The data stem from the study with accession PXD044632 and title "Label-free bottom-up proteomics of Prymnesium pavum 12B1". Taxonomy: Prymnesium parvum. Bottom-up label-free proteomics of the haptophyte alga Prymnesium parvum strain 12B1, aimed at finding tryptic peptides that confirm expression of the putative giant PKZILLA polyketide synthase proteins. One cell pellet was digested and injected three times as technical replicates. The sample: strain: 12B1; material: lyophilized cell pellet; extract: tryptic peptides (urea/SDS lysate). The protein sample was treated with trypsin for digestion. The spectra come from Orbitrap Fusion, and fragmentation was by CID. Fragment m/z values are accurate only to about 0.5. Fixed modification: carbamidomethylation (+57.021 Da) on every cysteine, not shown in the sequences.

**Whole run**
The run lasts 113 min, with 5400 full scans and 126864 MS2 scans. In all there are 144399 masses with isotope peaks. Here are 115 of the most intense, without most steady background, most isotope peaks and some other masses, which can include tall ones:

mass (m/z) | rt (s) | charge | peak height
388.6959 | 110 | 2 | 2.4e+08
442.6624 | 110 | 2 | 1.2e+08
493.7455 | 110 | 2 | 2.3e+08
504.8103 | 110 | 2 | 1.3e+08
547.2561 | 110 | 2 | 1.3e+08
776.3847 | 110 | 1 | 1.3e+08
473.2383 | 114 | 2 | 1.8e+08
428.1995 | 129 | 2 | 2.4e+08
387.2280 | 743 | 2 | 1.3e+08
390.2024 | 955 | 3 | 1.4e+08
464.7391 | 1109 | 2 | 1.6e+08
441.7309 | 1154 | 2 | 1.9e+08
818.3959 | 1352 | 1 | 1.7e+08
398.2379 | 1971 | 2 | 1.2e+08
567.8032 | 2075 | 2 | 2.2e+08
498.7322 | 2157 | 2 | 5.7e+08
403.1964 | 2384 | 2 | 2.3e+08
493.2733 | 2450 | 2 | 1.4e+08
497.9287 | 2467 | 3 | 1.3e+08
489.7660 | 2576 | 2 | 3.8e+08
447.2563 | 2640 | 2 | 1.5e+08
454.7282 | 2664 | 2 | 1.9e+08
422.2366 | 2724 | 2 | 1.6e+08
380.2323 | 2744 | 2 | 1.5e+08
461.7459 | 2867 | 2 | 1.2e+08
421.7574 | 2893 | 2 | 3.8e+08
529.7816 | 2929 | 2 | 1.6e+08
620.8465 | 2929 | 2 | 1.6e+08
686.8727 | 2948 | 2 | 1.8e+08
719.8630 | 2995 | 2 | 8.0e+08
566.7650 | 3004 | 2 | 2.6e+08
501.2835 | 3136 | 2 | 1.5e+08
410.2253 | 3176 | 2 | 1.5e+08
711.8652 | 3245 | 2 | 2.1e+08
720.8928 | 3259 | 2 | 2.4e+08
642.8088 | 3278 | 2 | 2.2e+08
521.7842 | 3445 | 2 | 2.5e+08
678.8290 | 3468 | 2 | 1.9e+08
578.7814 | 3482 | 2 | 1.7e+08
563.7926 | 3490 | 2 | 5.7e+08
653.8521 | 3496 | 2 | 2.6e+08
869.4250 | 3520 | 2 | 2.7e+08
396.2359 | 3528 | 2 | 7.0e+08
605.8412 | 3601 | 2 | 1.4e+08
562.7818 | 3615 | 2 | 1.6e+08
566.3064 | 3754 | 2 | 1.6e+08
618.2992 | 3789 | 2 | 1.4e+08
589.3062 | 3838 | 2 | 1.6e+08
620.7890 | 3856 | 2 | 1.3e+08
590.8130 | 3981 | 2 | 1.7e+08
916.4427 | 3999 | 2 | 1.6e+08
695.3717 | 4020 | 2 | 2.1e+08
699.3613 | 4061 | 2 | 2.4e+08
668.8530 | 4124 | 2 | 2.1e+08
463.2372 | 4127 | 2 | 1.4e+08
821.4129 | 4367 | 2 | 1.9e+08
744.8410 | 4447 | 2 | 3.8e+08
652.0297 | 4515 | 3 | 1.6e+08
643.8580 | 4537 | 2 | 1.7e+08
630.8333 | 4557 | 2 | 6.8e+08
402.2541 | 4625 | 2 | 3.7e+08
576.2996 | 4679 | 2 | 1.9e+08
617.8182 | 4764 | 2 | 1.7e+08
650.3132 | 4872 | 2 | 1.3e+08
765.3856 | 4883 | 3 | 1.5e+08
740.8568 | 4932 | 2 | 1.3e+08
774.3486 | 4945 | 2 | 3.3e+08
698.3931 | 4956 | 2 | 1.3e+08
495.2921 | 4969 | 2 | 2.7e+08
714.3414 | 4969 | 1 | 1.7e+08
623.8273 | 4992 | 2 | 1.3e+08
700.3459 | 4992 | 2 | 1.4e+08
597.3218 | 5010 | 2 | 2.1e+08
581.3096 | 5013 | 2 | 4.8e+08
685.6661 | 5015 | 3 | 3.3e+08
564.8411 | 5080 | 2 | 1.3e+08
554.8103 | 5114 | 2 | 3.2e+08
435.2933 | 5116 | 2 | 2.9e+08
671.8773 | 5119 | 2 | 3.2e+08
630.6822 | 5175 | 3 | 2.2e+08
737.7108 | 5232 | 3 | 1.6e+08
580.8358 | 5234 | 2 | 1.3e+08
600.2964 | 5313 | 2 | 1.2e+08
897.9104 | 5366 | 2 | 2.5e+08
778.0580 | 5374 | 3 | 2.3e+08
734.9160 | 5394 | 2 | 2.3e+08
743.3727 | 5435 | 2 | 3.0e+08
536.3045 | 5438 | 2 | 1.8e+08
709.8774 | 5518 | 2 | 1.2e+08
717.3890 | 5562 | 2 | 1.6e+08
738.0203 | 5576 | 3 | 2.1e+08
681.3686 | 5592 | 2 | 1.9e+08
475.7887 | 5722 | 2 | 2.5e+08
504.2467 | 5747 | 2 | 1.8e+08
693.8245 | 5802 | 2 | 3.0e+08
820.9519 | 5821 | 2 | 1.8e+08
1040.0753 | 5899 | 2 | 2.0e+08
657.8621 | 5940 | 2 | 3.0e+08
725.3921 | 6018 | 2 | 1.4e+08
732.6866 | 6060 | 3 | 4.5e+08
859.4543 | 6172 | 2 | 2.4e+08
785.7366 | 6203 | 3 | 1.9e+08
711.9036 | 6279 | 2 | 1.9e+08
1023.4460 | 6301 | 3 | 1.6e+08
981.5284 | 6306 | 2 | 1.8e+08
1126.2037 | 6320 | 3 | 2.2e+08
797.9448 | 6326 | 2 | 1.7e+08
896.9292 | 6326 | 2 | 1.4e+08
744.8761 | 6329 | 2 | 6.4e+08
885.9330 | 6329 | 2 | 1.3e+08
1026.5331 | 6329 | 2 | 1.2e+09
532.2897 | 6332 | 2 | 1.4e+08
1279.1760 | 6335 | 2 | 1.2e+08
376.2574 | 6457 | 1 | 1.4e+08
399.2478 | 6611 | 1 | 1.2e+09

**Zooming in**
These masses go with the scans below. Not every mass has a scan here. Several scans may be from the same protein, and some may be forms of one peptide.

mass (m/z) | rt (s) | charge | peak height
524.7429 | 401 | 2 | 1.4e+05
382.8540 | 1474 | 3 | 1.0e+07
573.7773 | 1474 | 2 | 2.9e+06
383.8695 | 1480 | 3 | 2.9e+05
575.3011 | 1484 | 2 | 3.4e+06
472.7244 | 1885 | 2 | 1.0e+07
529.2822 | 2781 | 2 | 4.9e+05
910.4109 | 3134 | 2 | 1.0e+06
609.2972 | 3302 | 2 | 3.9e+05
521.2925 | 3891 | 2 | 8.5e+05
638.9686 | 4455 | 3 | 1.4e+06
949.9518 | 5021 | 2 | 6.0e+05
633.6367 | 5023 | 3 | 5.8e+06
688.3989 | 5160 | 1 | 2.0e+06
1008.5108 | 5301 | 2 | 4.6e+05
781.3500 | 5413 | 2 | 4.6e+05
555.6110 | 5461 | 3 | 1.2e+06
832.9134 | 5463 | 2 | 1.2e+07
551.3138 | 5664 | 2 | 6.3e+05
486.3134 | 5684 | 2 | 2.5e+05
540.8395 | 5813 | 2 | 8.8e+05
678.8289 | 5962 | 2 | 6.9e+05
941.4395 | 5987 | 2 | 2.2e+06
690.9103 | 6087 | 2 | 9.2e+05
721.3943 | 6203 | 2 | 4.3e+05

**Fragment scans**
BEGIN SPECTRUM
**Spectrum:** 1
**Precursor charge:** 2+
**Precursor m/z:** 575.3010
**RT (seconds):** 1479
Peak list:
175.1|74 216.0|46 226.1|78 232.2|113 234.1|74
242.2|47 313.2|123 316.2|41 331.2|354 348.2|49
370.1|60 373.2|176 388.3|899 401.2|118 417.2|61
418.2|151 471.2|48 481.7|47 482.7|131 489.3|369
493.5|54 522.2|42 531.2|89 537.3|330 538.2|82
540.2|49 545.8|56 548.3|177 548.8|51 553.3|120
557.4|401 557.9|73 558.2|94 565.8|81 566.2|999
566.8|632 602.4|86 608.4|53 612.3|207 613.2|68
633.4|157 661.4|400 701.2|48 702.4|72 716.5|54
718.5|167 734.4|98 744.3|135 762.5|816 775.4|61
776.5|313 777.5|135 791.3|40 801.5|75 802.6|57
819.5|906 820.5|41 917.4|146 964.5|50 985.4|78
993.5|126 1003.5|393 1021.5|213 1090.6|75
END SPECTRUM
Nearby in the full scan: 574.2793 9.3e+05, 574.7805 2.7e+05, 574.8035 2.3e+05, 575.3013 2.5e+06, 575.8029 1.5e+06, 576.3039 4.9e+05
Call: RGGYNLTGPSK
Est. probability: 99%
Fragment annotation:
y2 234.1
y3-H2O 313.2
y3 331.2
y4-H2O 370.1
y4 388.3
b4-NH3 417.2
y5-H2O 471.2
y5 489.3
b5-NH3 531.2
b5 548.3
p-H2O 2+ 566.2
y6 602.4
a6 633.4
b6 661.4
y7 716.5
a7 734.4
b7-H2O 744.3
b7 762.5
b8-H2O 801.5
b8 819.5
b8 iso1 820.5
b10-H2O 985.4
y10 993.5
b10 1003.5

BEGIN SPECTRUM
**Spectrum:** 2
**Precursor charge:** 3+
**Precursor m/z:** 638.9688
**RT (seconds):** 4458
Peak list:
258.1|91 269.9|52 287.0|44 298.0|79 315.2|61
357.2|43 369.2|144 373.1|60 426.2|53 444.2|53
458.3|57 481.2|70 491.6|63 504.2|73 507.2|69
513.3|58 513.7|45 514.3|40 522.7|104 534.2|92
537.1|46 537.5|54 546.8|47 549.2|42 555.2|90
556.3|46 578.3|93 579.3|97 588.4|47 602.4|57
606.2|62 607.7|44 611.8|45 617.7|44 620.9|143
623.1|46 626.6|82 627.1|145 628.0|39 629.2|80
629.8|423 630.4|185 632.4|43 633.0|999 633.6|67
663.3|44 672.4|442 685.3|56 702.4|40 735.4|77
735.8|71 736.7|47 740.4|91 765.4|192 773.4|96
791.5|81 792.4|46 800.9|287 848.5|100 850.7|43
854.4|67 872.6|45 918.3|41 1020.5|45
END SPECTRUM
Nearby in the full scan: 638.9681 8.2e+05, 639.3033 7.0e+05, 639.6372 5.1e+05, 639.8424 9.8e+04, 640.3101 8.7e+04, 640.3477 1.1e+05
Call: QWAGEGELGHDGM[Oxidation]IASLK
Est. probability: 99%
Fragment annotation:
b2 315.2
b3-NH3 369.2
y5-H2O 513.3
y10 2+ 522.7
b5-NH3 555.2
y11 2+ 579.3
b6 629.2
p-H2O 3+ 633.0
y13 2+ 672.4
y7 735.4
b14-H2O 2+ or b7-H2O 740.4
y15 2+ 765.4
y16 2+ 800.9
b8-NH3 854.4

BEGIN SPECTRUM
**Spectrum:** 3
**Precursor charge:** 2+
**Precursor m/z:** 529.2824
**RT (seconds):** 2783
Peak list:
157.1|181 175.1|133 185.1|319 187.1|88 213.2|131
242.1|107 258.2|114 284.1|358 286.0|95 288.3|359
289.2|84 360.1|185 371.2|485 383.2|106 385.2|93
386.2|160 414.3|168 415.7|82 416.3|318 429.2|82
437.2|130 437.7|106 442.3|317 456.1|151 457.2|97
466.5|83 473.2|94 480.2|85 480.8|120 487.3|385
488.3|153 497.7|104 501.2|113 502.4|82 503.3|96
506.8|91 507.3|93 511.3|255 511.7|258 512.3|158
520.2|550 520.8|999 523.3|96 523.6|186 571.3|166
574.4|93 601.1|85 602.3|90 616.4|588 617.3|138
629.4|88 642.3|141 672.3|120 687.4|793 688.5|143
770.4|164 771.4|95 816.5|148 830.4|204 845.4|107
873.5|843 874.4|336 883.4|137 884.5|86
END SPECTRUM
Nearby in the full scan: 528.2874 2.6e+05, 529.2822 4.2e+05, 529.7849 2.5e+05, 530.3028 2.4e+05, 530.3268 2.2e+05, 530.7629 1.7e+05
Call: ALGEAEAQLR
Est. probability: 99%
Fragment annotation:
y1-H2O or a2 157.1
y1 175.1
b2 185.1
b3 242.1
y2 288.3
b4 371.2
y3 416.3
y8 2+ 437.2
b5 442.3
y4 487.3
y4 iso1 488.3
p-H2O 2+ 520.2
b6 571.3
y5 616.4
y5 iso1 617.3
b7 642.3
y6 687.4
y6 iso1 688.5
b8 770.4
b8 iso1 771.4
y7 816.5
y8 873.5
y8 iso1 874.4

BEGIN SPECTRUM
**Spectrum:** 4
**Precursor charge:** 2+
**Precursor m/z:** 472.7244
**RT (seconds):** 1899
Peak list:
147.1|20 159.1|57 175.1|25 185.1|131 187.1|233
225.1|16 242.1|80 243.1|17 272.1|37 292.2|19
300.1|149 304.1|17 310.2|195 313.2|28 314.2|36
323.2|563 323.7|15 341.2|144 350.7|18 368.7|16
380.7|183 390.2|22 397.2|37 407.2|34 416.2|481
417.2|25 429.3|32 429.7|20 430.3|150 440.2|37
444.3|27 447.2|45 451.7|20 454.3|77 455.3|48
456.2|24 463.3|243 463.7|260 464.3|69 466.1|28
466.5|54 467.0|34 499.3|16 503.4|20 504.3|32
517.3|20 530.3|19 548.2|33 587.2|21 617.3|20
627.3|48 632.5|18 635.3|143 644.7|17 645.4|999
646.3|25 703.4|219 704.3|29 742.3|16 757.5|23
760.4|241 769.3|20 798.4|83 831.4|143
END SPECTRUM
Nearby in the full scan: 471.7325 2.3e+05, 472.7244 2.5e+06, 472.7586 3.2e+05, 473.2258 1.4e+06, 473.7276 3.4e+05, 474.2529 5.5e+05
Call: [Acetyl]-AADPTHYK
Est. probability: 99%
Fragment annotation:
y1 147.1
b2 185.1
a3 272.1
b3 300.1
y2 310.2
y5 2+ 323.2
y6 2+ 380.7
b4 397.2
y7 2+ 416.2
y3-H2O 429.3
y3-NH3 430.3
y3 447.2
p-H2O 2+ 463.7
y4 548.2
b6-H2O 617.3
y5-H2O 627.3
b6 635.3
y5 645.4
y5 iso1 646.3
y6 760.4
b7 798.4
y7 831.4

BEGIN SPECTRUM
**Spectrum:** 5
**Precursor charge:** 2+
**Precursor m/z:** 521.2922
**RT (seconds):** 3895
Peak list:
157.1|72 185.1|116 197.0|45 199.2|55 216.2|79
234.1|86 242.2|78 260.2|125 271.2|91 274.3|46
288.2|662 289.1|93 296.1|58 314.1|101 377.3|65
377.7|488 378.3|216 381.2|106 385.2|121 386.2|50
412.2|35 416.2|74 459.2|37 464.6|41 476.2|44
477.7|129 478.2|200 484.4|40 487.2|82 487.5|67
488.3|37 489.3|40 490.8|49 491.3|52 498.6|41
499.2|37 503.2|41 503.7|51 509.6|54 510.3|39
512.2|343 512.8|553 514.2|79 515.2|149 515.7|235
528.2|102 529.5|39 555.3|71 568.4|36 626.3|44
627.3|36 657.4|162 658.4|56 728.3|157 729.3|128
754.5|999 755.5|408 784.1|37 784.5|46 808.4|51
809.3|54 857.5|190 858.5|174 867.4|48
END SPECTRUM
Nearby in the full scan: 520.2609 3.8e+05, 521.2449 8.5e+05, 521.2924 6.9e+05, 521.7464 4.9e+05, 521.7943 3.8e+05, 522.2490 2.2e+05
Call: WTPAVAAAVR
Est. probability: 95%
Fragment annotation:
y1-H2O 157.1
a2 260.2
y2 274.3
b2 288.2
y8 2+ 377.7
b3 385.2
y4 416.2
y5 487.2
p-H2O 2+ 512.2
b5 555.3
b6 626.3
y7 657.4
y7 iso1 658.4
y8 754.5
y8 iso1 755.5
b9 867.4

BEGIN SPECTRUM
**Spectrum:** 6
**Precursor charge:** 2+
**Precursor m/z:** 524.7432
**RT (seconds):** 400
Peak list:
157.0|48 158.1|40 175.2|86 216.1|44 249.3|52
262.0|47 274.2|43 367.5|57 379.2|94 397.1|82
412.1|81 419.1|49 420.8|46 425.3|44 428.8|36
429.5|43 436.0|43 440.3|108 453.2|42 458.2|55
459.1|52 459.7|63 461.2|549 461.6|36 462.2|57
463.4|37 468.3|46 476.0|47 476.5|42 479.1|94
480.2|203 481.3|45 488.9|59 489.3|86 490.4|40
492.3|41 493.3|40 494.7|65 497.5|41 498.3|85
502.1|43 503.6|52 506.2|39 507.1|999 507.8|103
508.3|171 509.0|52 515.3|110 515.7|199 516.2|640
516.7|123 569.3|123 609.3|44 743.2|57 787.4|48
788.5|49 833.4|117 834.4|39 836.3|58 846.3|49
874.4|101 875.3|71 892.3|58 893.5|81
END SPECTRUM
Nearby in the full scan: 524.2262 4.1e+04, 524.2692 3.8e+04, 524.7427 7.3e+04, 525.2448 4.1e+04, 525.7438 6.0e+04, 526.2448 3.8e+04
Call: RGPEESSMR
Est. probability: 99%
Fragment annotation:
y1 175.2
b4 440.3
y4 480.2
y4 iso1 481.3
p-H2O 2+ 516.2
b5 569.3
y5 609.3
b8 874.4
b8 iso1 875.3
y8 892.3

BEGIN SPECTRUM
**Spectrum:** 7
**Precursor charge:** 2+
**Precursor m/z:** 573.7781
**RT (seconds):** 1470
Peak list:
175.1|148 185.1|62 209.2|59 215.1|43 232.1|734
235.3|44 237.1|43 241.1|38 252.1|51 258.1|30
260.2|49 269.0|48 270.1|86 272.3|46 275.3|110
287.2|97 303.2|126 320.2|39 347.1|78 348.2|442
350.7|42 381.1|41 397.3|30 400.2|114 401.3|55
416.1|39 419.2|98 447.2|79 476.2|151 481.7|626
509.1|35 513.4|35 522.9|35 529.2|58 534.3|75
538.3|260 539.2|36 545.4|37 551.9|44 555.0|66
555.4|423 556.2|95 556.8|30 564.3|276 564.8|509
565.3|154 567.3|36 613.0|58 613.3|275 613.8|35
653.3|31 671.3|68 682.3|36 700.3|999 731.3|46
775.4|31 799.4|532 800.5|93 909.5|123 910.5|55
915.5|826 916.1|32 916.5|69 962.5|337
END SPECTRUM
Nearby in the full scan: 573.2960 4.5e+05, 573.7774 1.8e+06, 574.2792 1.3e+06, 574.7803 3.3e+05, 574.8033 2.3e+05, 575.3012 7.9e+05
Call: ALYVSHEDGR
Est. probability: 99%
Fragment annotation:
y1 175.1
b2 185.1
y2-NH3 215.1
y2 232.1
a3 320.2
y3 347.1
b3 348.2
y6 2+ 350.7
y7 2+ 400.2
a4 419.2
b4 447.2
y4 476.2
y8 2+ 481.7
b5 534.3
y9 2+ 538.3
p-H2O 2+ 564.8
y5 613.3
b6-H2O 653.3
b6 671.3
y6-H2O 682.3
y6 700.3
y7 799.4
b8 915.5
y8 962.5

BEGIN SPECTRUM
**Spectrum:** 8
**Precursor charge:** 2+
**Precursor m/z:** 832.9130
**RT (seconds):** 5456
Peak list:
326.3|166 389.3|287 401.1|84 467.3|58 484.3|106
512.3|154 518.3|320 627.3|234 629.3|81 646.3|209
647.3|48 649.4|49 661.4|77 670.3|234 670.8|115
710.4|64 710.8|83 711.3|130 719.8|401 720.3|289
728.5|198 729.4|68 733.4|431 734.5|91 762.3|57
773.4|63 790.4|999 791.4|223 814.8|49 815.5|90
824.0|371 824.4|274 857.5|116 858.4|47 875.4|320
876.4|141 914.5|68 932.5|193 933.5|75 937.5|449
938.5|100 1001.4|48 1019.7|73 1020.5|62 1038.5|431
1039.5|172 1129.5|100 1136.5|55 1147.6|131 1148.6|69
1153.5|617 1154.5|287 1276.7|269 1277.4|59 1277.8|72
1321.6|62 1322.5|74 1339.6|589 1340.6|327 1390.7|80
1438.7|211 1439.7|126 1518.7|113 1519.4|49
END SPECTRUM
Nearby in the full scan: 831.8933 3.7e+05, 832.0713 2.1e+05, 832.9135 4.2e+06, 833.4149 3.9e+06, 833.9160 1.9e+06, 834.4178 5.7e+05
Call: IIVWDTFGSQENQK
Est. probability: 99%
Fragment annotation:
b3 326.3
y3 389.3
a4 484.3
b4 512.3
y4 518.3
b5 627.3
y5-NH3 629.3
y5 646.3
y5 iso1 647.3
y11-H2O 2+ 661.4
y11 2+ 670.3
b6-H2O 710.4
y12 2+ 719.8
b6 728.5
b6 iso1 729.4
y6 733.4
y6 iso1 734.5
y7-NH3 773.4
y7 790.4
y7 iso1 791.4
p-H2O 2+ 824.0
b7-H2O 857.5
b7-H2O iso1 858.4
b7 875.4
b7 iso1 876.4
b8-H2O 914.5
b8 932.5
b8 iso1 933.5
y8 937.5
y8 iso1 938.5
b9 1019.7
y9 1038.5
y9 iso1 1039.5
y10-NH3 1136.5
b10 1147.6
b10 iso1 1148.6
y10 1153.5
y10 iso1 1154.5
b11 1276.7
y11-H2O 1321.6
y11-NH3 1322.5
y11 1339.6
y11 iso1 1340.6
b12 1390.7
y12 1438.7
y12 iso1 1439.7
b13 1518.7

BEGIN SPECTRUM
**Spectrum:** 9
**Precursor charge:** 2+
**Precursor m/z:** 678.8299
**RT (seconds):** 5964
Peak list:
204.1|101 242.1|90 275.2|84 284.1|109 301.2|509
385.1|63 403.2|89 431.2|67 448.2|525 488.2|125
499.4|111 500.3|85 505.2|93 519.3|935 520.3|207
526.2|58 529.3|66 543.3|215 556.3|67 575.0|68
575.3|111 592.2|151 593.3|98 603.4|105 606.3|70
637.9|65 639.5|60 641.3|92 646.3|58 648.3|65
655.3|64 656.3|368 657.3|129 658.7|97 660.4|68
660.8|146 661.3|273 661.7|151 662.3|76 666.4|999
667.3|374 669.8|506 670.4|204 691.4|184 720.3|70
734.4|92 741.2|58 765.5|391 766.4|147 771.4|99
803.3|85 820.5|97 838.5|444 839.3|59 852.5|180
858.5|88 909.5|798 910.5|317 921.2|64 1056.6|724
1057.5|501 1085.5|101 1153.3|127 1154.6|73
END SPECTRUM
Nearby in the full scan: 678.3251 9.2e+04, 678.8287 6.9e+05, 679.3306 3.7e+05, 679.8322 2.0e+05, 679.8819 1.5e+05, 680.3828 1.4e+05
Call: NGEFGSVFPFAGK
Est. probability: 99%
Fragment annotation:
y2 204.1
y3 275.2
b3-NH3 284.1
b3 301.2
b4-NH3 431.2
b4 448.2
b5-NH3 488.2
b5 505.2
y5 519.3
y5 iso1 520.3
b6 592.2
y6 666.4
y6 iso1 667.3
p-H2O 2+ 669.8
b7 691.4
y7 765.5
y7 iso1 766.4
b8-H2O 820.5
b8 838.5
y8 852.5
y9 909.5
y9 iso1 910.5
y10 1056.6
y10 iso1 1057.5

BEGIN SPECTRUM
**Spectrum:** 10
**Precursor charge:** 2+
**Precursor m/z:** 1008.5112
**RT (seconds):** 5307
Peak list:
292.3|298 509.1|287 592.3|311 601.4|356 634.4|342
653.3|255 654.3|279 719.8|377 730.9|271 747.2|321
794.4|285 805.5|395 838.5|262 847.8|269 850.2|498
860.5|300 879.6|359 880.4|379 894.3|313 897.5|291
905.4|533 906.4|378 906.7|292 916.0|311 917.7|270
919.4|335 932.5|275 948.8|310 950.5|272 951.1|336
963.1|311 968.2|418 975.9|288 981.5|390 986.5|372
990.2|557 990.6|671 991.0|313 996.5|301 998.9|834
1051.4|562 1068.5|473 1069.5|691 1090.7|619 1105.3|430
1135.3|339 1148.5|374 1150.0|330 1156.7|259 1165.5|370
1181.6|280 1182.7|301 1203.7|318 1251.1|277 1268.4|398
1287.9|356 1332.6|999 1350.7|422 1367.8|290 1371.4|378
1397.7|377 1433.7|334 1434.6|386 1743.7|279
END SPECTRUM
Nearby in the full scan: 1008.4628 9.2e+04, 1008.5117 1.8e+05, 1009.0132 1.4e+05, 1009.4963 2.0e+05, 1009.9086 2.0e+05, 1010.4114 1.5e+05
Call: LLASEGIEIDDGALQSSAAR
Est. probability: 90%
Fragment annotation:
y9 860.5
y11 1090.7
b11 1156.7
y12 1203.7
y13 1332.6
b14 1397.7

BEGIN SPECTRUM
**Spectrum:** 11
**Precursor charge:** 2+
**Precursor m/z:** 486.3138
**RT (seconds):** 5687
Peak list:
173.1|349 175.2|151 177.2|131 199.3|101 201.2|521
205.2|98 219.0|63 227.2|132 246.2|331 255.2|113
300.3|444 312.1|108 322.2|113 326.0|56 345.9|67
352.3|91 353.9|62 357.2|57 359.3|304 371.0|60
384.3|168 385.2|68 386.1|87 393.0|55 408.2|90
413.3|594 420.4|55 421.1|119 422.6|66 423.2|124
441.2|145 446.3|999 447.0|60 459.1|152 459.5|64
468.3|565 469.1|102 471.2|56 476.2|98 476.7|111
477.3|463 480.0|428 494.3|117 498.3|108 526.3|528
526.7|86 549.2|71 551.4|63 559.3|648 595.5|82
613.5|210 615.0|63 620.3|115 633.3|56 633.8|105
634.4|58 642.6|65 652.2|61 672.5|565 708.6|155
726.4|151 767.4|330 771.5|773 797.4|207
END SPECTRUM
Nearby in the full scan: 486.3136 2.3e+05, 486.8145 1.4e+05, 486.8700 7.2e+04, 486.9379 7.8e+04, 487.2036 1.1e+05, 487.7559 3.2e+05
Call: SLVLLSLAR
Est. probability: 99%
Fragment annotation:
a2 173.1
y1 175.2
b2 201.2
y2 246.2
b3 300.3
y3 359.3
b4 413.3
y4 446.3
p-H2O 2+ 477.3
b5 526.3
y5 559.3
b6-H2O 595.5
b6 613.5
y6 672.5
b7-H2O 708.6
b7 726.4
y7 771.5
b8 797.4

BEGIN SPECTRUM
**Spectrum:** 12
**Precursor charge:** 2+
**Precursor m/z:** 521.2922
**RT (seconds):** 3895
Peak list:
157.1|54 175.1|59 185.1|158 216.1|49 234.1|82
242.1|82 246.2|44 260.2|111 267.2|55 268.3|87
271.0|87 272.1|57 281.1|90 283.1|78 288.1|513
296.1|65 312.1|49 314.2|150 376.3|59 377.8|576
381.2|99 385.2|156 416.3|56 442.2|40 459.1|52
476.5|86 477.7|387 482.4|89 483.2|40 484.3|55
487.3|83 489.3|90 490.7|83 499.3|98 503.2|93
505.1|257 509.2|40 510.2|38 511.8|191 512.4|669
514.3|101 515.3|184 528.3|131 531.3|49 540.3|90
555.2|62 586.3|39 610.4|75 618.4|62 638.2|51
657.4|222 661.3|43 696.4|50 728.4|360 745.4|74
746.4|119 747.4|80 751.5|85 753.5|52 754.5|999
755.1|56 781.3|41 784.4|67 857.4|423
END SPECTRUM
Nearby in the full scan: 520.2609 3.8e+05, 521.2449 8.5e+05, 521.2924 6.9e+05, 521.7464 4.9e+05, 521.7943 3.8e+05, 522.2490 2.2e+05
The same precursor as scan 5 and at about the same time. Recurring here: scan 5's b2, b3, b5, y4, y5, y7, y8 and y8 2+.
Call: WTPAVAAAVR
Est. probability: 98%
Fragment annotation:
y1-H2O 157.1
y1 175.1
a2 260.2
b2 288.1
y8 2+ 377.8
b3 385.2
y4 416.3
y5 487.3
p-H2O 2+ 512.4
b5 555.2
y6 586.3
y7 657.4
y8 754.5

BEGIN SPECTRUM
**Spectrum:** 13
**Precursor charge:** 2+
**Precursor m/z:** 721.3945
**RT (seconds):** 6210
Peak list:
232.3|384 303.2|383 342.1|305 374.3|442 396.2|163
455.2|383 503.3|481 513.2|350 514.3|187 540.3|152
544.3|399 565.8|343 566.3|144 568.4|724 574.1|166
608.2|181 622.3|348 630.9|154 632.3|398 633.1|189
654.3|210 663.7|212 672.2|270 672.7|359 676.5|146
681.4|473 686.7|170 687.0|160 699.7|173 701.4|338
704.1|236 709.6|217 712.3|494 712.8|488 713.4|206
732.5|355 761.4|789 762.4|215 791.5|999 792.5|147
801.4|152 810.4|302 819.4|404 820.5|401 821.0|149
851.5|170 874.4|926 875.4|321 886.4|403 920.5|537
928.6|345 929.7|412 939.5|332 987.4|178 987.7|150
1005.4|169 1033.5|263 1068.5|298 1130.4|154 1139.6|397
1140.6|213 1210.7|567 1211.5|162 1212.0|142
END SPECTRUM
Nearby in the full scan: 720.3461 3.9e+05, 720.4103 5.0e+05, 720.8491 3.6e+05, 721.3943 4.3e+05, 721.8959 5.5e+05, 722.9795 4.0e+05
Call: LLDLLLEEEAAGR
Est. probability: 99%
Fragment annotation:
y2 232.3
y3 303.2
b3 342.1
y4 374.3
b4 455.2
y5 503.3
a5 540.3
b5 568.4
y6 632.3
y6 iso1 633.1
b6 681.4
p-H2O 2+ 712.3
y7 761.4
y7 iso1 762.4
y8 874.4
y8 iso1 875.4
b8 939.5
y9 987.7
b9 1068.5
b10 1139.6
b10 iso1 1140.6
b11 1210.7
b11 iso1 1211.5

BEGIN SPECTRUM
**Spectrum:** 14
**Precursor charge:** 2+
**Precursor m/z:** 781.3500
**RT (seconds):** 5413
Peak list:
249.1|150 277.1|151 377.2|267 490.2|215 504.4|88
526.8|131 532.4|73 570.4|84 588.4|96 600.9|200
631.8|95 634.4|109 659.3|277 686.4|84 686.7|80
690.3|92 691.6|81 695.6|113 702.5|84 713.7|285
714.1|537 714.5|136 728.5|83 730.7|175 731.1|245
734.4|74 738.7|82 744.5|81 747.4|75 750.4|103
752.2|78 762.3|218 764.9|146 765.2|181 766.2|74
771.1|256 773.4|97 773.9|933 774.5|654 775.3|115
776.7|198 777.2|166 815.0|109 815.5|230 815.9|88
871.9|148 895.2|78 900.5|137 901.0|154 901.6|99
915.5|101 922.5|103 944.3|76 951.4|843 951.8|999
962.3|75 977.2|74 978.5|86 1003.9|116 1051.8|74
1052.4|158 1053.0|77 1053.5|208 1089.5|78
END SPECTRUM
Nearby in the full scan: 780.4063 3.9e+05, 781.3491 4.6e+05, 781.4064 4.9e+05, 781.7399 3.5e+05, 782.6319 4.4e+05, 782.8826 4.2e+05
Call: GEECRAAEAAAAEAR
Est. probability: 50%
Fragment annotation:
y6-H2O 570.4
y6 588.4
y7 659.3
b6-NH3 686.4
b7 774.5
b7 iso1 775.3

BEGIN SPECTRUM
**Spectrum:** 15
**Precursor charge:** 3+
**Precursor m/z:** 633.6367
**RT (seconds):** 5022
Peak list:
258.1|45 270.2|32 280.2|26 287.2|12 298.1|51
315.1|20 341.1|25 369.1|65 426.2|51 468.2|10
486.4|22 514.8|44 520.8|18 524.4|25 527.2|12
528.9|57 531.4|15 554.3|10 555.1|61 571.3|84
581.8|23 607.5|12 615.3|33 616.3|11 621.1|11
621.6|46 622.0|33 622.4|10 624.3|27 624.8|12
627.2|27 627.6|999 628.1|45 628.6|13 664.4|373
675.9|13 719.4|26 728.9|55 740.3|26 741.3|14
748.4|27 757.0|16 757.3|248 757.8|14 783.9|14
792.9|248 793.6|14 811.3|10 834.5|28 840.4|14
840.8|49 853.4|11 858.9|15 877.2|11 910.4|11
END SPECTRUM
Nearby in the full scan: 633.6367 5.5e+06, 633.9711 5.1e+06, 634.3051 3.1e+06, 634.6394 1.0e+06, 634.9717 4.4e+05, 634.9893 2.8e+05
Relative to scan 2, the neutral mass is about 16.00 Da lighter. The peaks in common include that scan's b2. Moved by the same mass, divided by the ion's charge: scan 2's y7 to 719.4, y10 2+ to 514.8, y11 2+ to 571.3, y13 2+ to 664.4, y15 2+ to 757.3.
Call: QWAGEGELGHDGMIASLK
Est. probability: 99%
Fragment annotation:
b2-NH3 298.1
b2 315.1
b3-NH3 369.1
b4-NH3 426.2
y10 2+ 514.8
b5-NH3 555.1
y11 2+ 571.3
p-H2O 3+ 627.6
y13 2+ 664.4
y7 719.4
y14 2+ 728.9
b7-H2O 740.3
b7-H2O iso1 741.3
y15 2+ 757.3
y16 2+ 792.9
y8 834.5

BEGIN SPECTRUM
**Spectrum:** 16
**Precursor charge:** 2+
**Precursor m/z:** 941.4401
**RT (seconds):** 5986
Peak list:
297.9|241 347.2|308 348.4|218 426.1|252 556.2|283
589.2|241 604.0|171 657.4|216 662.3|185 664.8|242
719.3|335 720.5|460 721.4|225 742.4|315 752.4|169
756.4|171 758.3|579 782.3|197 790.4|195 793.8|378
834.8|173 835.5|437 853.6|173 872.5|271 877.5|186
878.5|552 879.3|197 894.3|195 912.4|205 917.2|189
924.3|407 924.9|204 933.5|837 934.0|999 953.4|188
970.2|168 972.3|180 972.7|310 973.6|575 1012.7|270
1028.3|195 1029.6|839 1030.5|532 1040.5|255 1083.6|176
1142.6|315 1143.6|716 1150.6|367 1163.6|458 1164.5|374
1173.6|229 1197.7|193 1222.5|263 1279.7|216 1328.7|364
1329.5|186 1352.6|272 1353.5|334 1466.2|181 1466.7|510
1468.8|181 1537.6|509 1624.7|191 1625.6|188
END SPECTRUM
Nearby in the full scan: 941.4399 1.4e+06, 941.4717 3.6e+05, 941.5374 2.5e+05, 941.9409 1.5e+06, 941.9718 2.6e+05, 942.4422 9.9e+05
Call: [Gln->pyro-Glu]-QWAGEGELGHDGMIASLK
Est. probability: 90%
Fragment annotation:
b2 297.9
y3 347.2
b4 426.1
y6 662.3
y7 719.3
b9-NH3 894.3
y9-H2O 953.4
y10 1028.3
b11 1163.6
b11 iso1 1164.5

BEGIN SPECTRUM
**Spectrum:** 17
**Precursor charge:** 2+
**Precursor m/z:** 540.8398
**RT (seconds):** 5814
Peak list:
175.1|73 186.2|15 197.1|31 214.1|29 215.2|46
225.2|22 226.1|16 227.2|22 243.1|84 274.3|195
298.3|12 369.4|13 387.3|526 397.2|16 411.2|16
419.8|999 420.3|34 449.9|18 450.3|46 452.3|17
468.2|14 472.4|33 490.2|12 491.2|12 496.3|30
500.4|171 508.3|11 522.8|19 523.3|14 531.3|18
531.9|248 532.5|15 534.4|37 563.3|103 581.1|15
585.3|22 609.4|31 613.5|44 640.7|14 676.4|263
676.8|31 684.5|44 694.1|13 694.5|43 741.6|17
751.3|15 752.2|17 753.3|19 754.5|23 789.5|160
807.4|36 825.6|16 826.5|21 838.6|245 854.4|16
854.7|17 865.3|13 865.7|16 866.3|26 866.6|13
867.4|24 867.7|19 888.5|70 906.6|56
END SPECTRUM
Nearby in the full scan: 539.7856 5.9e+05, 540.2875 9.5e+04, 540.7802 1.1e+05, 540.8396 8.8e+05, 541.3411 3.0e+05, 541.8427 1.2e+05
Call: ELPQLLLVR
Est. probability: 99%
Fragment annotation:
y1 175.1
a2 215.2
b2-H2O 225.2
b2 243.1
y2 274.3
y3 387.3
y7 2+ 419.8
b4-H2O 450.3
y4 500.4
p-H2O 2+ 531.9
b5-H2O 563.3
y5 613.5
b6-H2O 676.4
b6 694.5
b7-H2O 789.5
y7 838.6
b8-H2O 888.5
b8 906.6

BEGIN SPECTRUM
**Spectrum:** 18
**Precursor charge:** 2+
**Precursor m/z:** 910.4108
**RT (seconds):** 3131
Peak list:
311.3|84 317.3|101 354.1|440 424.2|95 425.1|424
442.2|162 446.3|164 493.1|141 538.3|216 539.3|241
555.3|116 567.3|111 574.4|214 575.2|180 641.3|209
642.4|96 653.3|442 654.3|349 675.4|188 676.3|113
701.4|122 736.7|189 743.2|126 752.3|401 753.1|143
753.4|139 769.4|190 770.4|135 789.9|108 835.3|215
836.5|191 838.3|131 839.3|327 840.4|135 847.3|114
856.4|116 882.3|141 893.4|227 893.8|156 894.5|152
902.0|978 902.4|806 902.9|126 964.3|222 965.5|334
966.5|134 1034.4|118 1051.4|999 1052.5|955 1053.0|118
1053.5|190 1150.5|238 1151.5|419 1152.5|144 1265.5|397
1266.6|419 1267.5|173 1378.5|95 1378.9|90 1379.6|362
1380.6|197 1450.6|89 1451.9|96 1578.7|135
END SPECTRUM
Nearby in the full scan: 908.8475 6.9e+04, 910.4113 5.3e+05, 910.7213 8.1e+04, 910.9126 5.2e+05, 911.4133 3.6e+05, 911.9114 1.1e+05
Call: QNQALDVSECTQEAAR
Est. probability: 99%
Fragment annotation:
y3 317.3
b3-NH3 354.1
b4-H2O 424.2
b4-NH3 425.1
b4 442.2
y4 446.3
b5-NH3 538.3
b5 555.3
y5 574.4
b6-NH3 653.3
y6 675.4
b7-NH3 752.3
b7-NH3 iso1 753.1
b7 769.4
y7 835.3
b8-NH3 839.3
b8-NH3 iso1 840.4
b8 856.4
p-NH3 2+ 902.4
y8 964.3
y9-NH3 1034.4
y9 1051.4
y10 1150.5
y11 1265.5
y12 1378.5

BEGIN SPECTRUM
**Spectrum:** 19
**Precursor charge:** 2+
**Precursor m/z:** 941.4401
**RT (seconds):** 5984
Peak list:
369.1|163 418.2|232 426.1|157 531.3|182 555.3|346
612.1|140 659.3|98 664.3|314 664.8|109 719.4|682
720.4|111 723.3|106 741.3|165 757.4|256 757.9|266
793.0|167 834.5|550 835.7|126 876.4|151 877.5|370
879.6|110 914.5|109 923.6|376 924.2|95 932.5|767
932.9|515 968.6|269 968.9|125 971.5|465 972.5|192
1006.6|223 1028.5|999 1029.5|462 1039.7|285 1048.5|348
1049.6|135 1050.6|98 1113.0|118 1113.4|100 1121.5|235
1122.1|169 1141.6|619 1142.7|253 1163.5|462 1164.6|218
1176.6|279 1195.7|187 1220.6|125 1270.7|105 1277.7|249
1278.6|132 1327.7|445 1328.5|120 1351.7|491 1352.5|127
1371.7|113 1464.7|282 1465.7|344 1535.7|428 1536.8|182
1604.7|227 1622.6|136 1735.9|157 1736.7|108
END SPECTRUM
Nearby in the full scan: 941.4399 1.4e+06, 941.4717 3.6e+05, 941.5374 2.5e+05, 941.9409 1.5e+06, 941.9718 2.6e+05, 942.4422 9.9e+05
Same precursor as scan 16 and at about the same time. The peaks in common include that scan's b4, b11, y7 and y10.
Call: [Gln->pyro-Glu]-QWAGEGELGHDGMIASLK
Est. probability: 99%
Fragment annotation:
b3 369.1
y4 418.2
b4 426.1
y5 531.3
b5 555.3
y13 2+ 664.3
y7 719.4
y7 iso1 720.4
b7-H2O 723.3
b7 741.3
y15 2+ 757.4
y16 2+ 793.0
y8 834.5
y8 iso1 835.7
p-H2O 2+ 932.5
y9 971.5
y9 iso1 972.5
y10 1028.5
y10 iso1 1029.5
b10 1048.5
b10 iso1 1049.6
y11 1141.6
y11 iso1 1142.7
b11 1163.5
b11 iso1 1164.6
b12 1220.6
y12 1270.7
y13 1327.7
b13 1351.7
b13 iso1 1352.5
b14 1464.7
b15 1535.7
b15 iso1 1536.8
b16-H2O 1604.7
b16 1622.6
b17 1735.9
b17 iso1 1736.7

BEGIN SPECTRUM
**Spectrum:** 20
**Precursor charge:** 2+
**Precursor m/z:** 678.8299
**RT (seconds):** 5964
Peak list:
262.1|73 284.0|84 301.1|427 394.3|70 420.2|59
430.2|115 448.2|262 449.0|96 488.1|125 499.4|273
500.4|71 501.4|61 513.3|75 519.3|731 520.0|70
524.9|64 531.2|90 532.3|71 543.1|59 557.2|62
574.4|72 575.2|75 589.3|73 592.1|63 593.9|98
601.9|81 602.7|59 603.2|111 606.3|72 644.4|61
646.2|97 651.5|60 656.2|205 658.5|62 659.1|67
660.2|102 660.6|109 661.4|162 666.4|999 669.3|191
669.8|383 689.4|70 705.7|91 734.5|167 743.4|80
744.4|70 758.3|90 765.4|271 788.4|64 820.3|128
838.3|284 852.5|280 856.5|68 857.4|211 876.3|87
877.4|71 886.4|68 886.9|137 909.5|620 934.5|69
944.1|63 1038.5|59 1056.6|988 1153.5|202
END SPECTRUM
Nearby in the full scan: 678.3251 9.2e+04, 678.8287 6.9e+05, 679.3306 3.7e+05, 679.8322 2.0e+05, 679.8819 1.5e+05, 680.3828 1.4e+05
Same precursor as scan 9 and at about the same time. Shared peaks include that scan's b4, b8, y5, y6, y7, y8, y9 and y10.
Call: NGEFGSVFPFAGK
Est. probability: 99%
Fragment annotation:
b3-NH3 284.0
b3 301.1
a4 420.2
b4-H2O 430.2
b4 448.2
b5-NH3 488.1
y5 519.3
b6-NH3 575.2
y6 666.4
p-H2O 2+ 669.8
y7 765.4
b8-H2O 820.3
b8 838.3
y8 852.5
y9 909.5
y10-H2O 1038.5
y10 1056.6
b11 1153.5

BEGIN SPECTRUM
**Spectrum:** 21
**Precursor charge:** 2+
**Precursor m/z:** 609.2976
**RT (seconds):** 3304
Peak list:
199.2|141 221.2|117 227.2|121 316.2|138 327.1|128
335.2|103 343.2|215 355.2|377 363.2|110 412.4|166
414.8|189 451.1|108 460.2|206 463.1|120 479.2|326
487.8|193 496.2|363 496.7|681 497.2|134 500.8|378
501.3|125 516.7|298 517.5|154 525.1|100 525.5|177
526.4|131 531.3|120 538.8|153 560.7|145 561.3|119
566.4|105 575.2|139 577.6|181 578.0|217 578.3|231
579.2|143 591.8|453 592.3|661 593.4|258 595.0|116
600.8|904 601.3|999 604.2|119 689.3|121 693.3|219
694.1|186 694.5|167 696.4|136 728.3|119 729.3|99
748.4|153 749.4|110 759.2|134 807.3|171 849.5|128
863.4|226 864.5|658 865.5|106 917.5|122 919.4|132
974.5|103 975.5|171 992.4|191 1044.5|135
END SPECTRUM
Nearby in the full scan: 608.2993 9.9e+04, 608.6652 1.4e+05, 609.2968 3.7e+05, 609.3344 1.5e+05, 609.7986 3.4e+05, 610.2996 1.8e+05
Call: LLQGLDDQCR
Est. probability: 99%
Fragment annotation:
a2 199.2
b2 227.2
a3 327.1
y2 335.2
b3 355.2
b4 412.4
y3 463.1
y8 2+ 496.7
b5 525.5
y4-NH3 561.3
y4 578.3
y5 693.3
y7 863.4

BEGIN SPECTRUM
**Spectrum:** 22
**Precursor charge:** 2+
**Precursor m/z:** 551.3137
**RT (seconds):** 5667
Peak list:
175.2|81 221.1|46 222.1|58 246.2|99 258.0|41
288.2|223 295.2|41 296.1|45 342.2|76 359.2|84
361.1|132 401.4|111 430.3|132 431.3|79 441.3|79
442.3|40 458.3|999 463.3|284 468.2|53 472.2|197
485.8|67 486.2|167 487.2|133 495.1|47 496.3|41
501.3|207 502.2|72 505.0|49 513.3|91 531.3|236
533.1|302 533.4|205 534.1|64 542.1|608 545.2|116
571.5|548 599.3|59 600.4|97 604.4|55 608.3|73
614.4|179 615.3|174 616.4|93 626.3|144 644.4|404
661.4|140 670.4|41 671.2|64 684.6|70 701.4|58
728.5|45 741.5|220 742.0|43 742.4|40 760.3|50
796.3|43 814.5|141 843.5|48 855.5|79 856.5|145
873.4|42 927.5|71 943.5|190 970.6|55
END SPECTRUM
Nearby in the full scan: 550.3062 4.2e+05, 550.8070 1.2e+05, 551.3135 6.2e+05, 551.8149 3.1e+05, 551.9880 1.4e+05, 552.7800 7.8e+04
Call: ASSDGLIGLLR
Est. probability: 99%
Fragment annotation:
y1 175.2
b3 246.2
y2 288.2
b4 361.1
y3 401.4
y4-NH3 441.3
y4 458.3
y9-H2O 2+ 463.3
y9 2+ 472.2
b6-H2O 513.3
b6 531.3
p-H2O 2+ 542.1
y5 571.5
b7-H2O 626.3
b7 644.4
y6 684.6
b8 701.4
y7 741.5
b9-H2O 796.3
b9 814.5
y8 856.5
b10 927.5
y9 943.5

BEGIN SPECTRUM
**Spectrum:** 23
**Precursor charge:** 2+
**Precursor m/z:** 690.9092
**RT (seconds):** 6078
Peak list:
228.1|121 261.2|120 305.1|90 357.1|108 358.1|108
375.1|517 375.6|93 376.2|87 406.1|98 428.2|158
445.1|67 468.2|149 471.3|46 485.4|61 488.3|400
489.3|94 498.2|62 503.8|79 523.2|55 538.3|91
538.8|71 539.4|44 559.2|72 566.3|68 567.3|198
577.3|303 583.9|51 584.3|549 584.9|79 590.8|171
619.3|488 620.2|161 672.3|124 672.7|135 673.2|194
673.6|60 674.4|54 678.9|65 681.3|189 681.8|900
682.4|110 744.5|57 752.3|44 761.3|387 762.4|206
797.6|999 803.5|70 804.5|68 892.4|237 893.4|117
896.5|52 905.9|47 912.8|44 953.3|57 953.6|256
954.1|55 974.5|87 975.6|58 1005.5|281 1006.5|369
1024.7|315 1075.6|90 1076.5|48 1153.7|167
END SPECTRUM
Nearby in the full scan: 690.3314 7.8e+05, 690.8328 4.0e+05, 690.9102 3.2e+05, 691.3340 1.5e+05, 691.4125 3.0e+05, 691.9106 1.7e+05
Call: NLEAGVPLVILSR
Est. probability: 99%
Fragment annotation:
b2 228.1
b3 357.1
y3 375.1
b4 428.2
b5-NH3 468.2
y4-NH3 471.3
b5 485.4
y4 488.3
y4 iso1 489.3
b6-H2O 566.3
b6-NH3 567.3
y11 2+ 577.3
b6 584.3
b7 681.3
p-H2O 2+ 681.8
y7 797.6
y8 896.5
y9 953.6
b10 1006.5
y10 1024.7
y11 1153.7

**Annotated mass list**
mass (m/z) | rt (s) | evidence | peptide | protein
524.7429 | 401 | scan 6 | RGPEESSMR | Myosin motor domain-containing protein (A0AB34JGY1)
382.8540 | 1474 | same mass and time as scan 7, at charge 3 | ALYVSHEDGR | Coronin (A0AB34KBU8)
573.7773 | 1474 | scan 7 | ALYVSHEDGR | Coronin (A0AB34KBU8)
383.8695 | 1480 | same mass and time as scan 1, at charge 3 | RGGYNLTGPSK | Coronin (A0AB34KBU8)
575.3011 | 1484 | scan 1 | RGGYNLTGPSK | Coronin (A0AB34KBU8)
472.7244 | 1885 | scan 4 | [Acetyl]-AADPTHYK | Coronin (A0AB34KBU8)
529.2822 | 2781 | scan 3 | ALGEAEAQLR | a variant or close relative of Protein FAM184A/B N-terminal domain-containing protein (A0AB34IVP0)
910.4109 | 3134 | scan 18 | QNQALDVSECTQEAAR | Uncharacterized protein (A0AB34JNM5)
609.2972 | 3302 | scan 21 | LLQGLDDQCR | Myosin motor domain-containing protein (A0AB34JGY1)
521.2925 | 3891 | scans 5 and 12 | WTPAVAAAVR | Uncharacterized protein (A0AB34JSH0)
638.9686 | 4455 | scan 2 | QWAGEGELGHDGM[Oxidation]IASLK | Coronin (A0AB34KBU8)
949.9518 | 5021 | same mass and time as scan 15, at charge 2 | QWAGEGELGHDGMIASLK | Coronin (A0AB34KBU8)
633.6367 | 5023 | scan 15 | QWAGEGELGHDGMIASLK | Coronin (A0AB34KBU8)
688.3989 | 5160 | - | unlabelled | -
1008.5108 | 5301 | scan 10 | LLASEGIEIDDGALQSSAAR | Myosin motor domain-containing protein (A0AB34JGY1)
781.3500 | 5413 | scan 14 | GEECRAAEAAAAEAR (uncertain) | Protein FAM184A/B N-terminal domain-containing protein (A0AB34IVP0), if the peptide is right
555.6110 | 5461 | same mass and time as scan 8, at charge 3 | IIVWDTFGSQENQK | Coronin (A0AB34KBU8)
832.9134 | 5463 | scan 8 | IIVWDTFGSQENQK | Coronin (A0AB34KBU8)
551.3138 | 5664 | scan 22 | ASSDGLIGLLR | Myosin motor domain-containing protein (A0AB34JGY1)
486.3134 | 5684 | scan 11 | SLVLLSLAR | Myosin motor domain-containing protein (A0AB34JGY1)
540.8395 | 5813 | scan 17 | ELPQLLLVR | Myosin motor domain-containing protein (A0AB34JGY1)
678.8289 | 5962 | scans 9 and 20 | NGEFGSVFPFAGK | Uncharacterized protein (A0AB34JSH0)
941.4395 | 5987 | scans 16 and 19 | [Gln->pyro-Glu]-QWAGEGELGHDGMIASLK | Coronin (A0AB34KBU8)
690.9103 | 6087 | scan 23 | NLEAGVPLVILSR | Uncharacterized protein (A0AB34JSH0)
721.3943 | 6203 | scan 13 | LLDLLLEEEAAGR | Uncharacterized protein (A0AB34JSH0)

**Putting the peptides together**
- Scans 1, 2, 4, 7, 8, 15, 16 and 19: 5 peptides of Coronin (AB1Y20_001373, A0AB34KBU8). These scans cover residues 2-9, 95-105, 147-164 and 304-327 of its 384 residues.
- Scans 5, 9, 12, 13, 20 and 23: 4 peptides of Uncharacterized protein (AB1Y20_018837, A0AB34JSH0). These scans cover residues 174-186, 215-227, 312-321 and 366-378 of its 718 residues.
- Scans 6, 10, 11, 17, 21 and 22: 6 peptides of Myosin motor domain-containing protein (AB1Y20_023412, A0AB34JGY1). These scans cover residues 747-766, 773-782, 913-921, 970-980, 1409-1417 and 1839-1847 of its 2295 residues.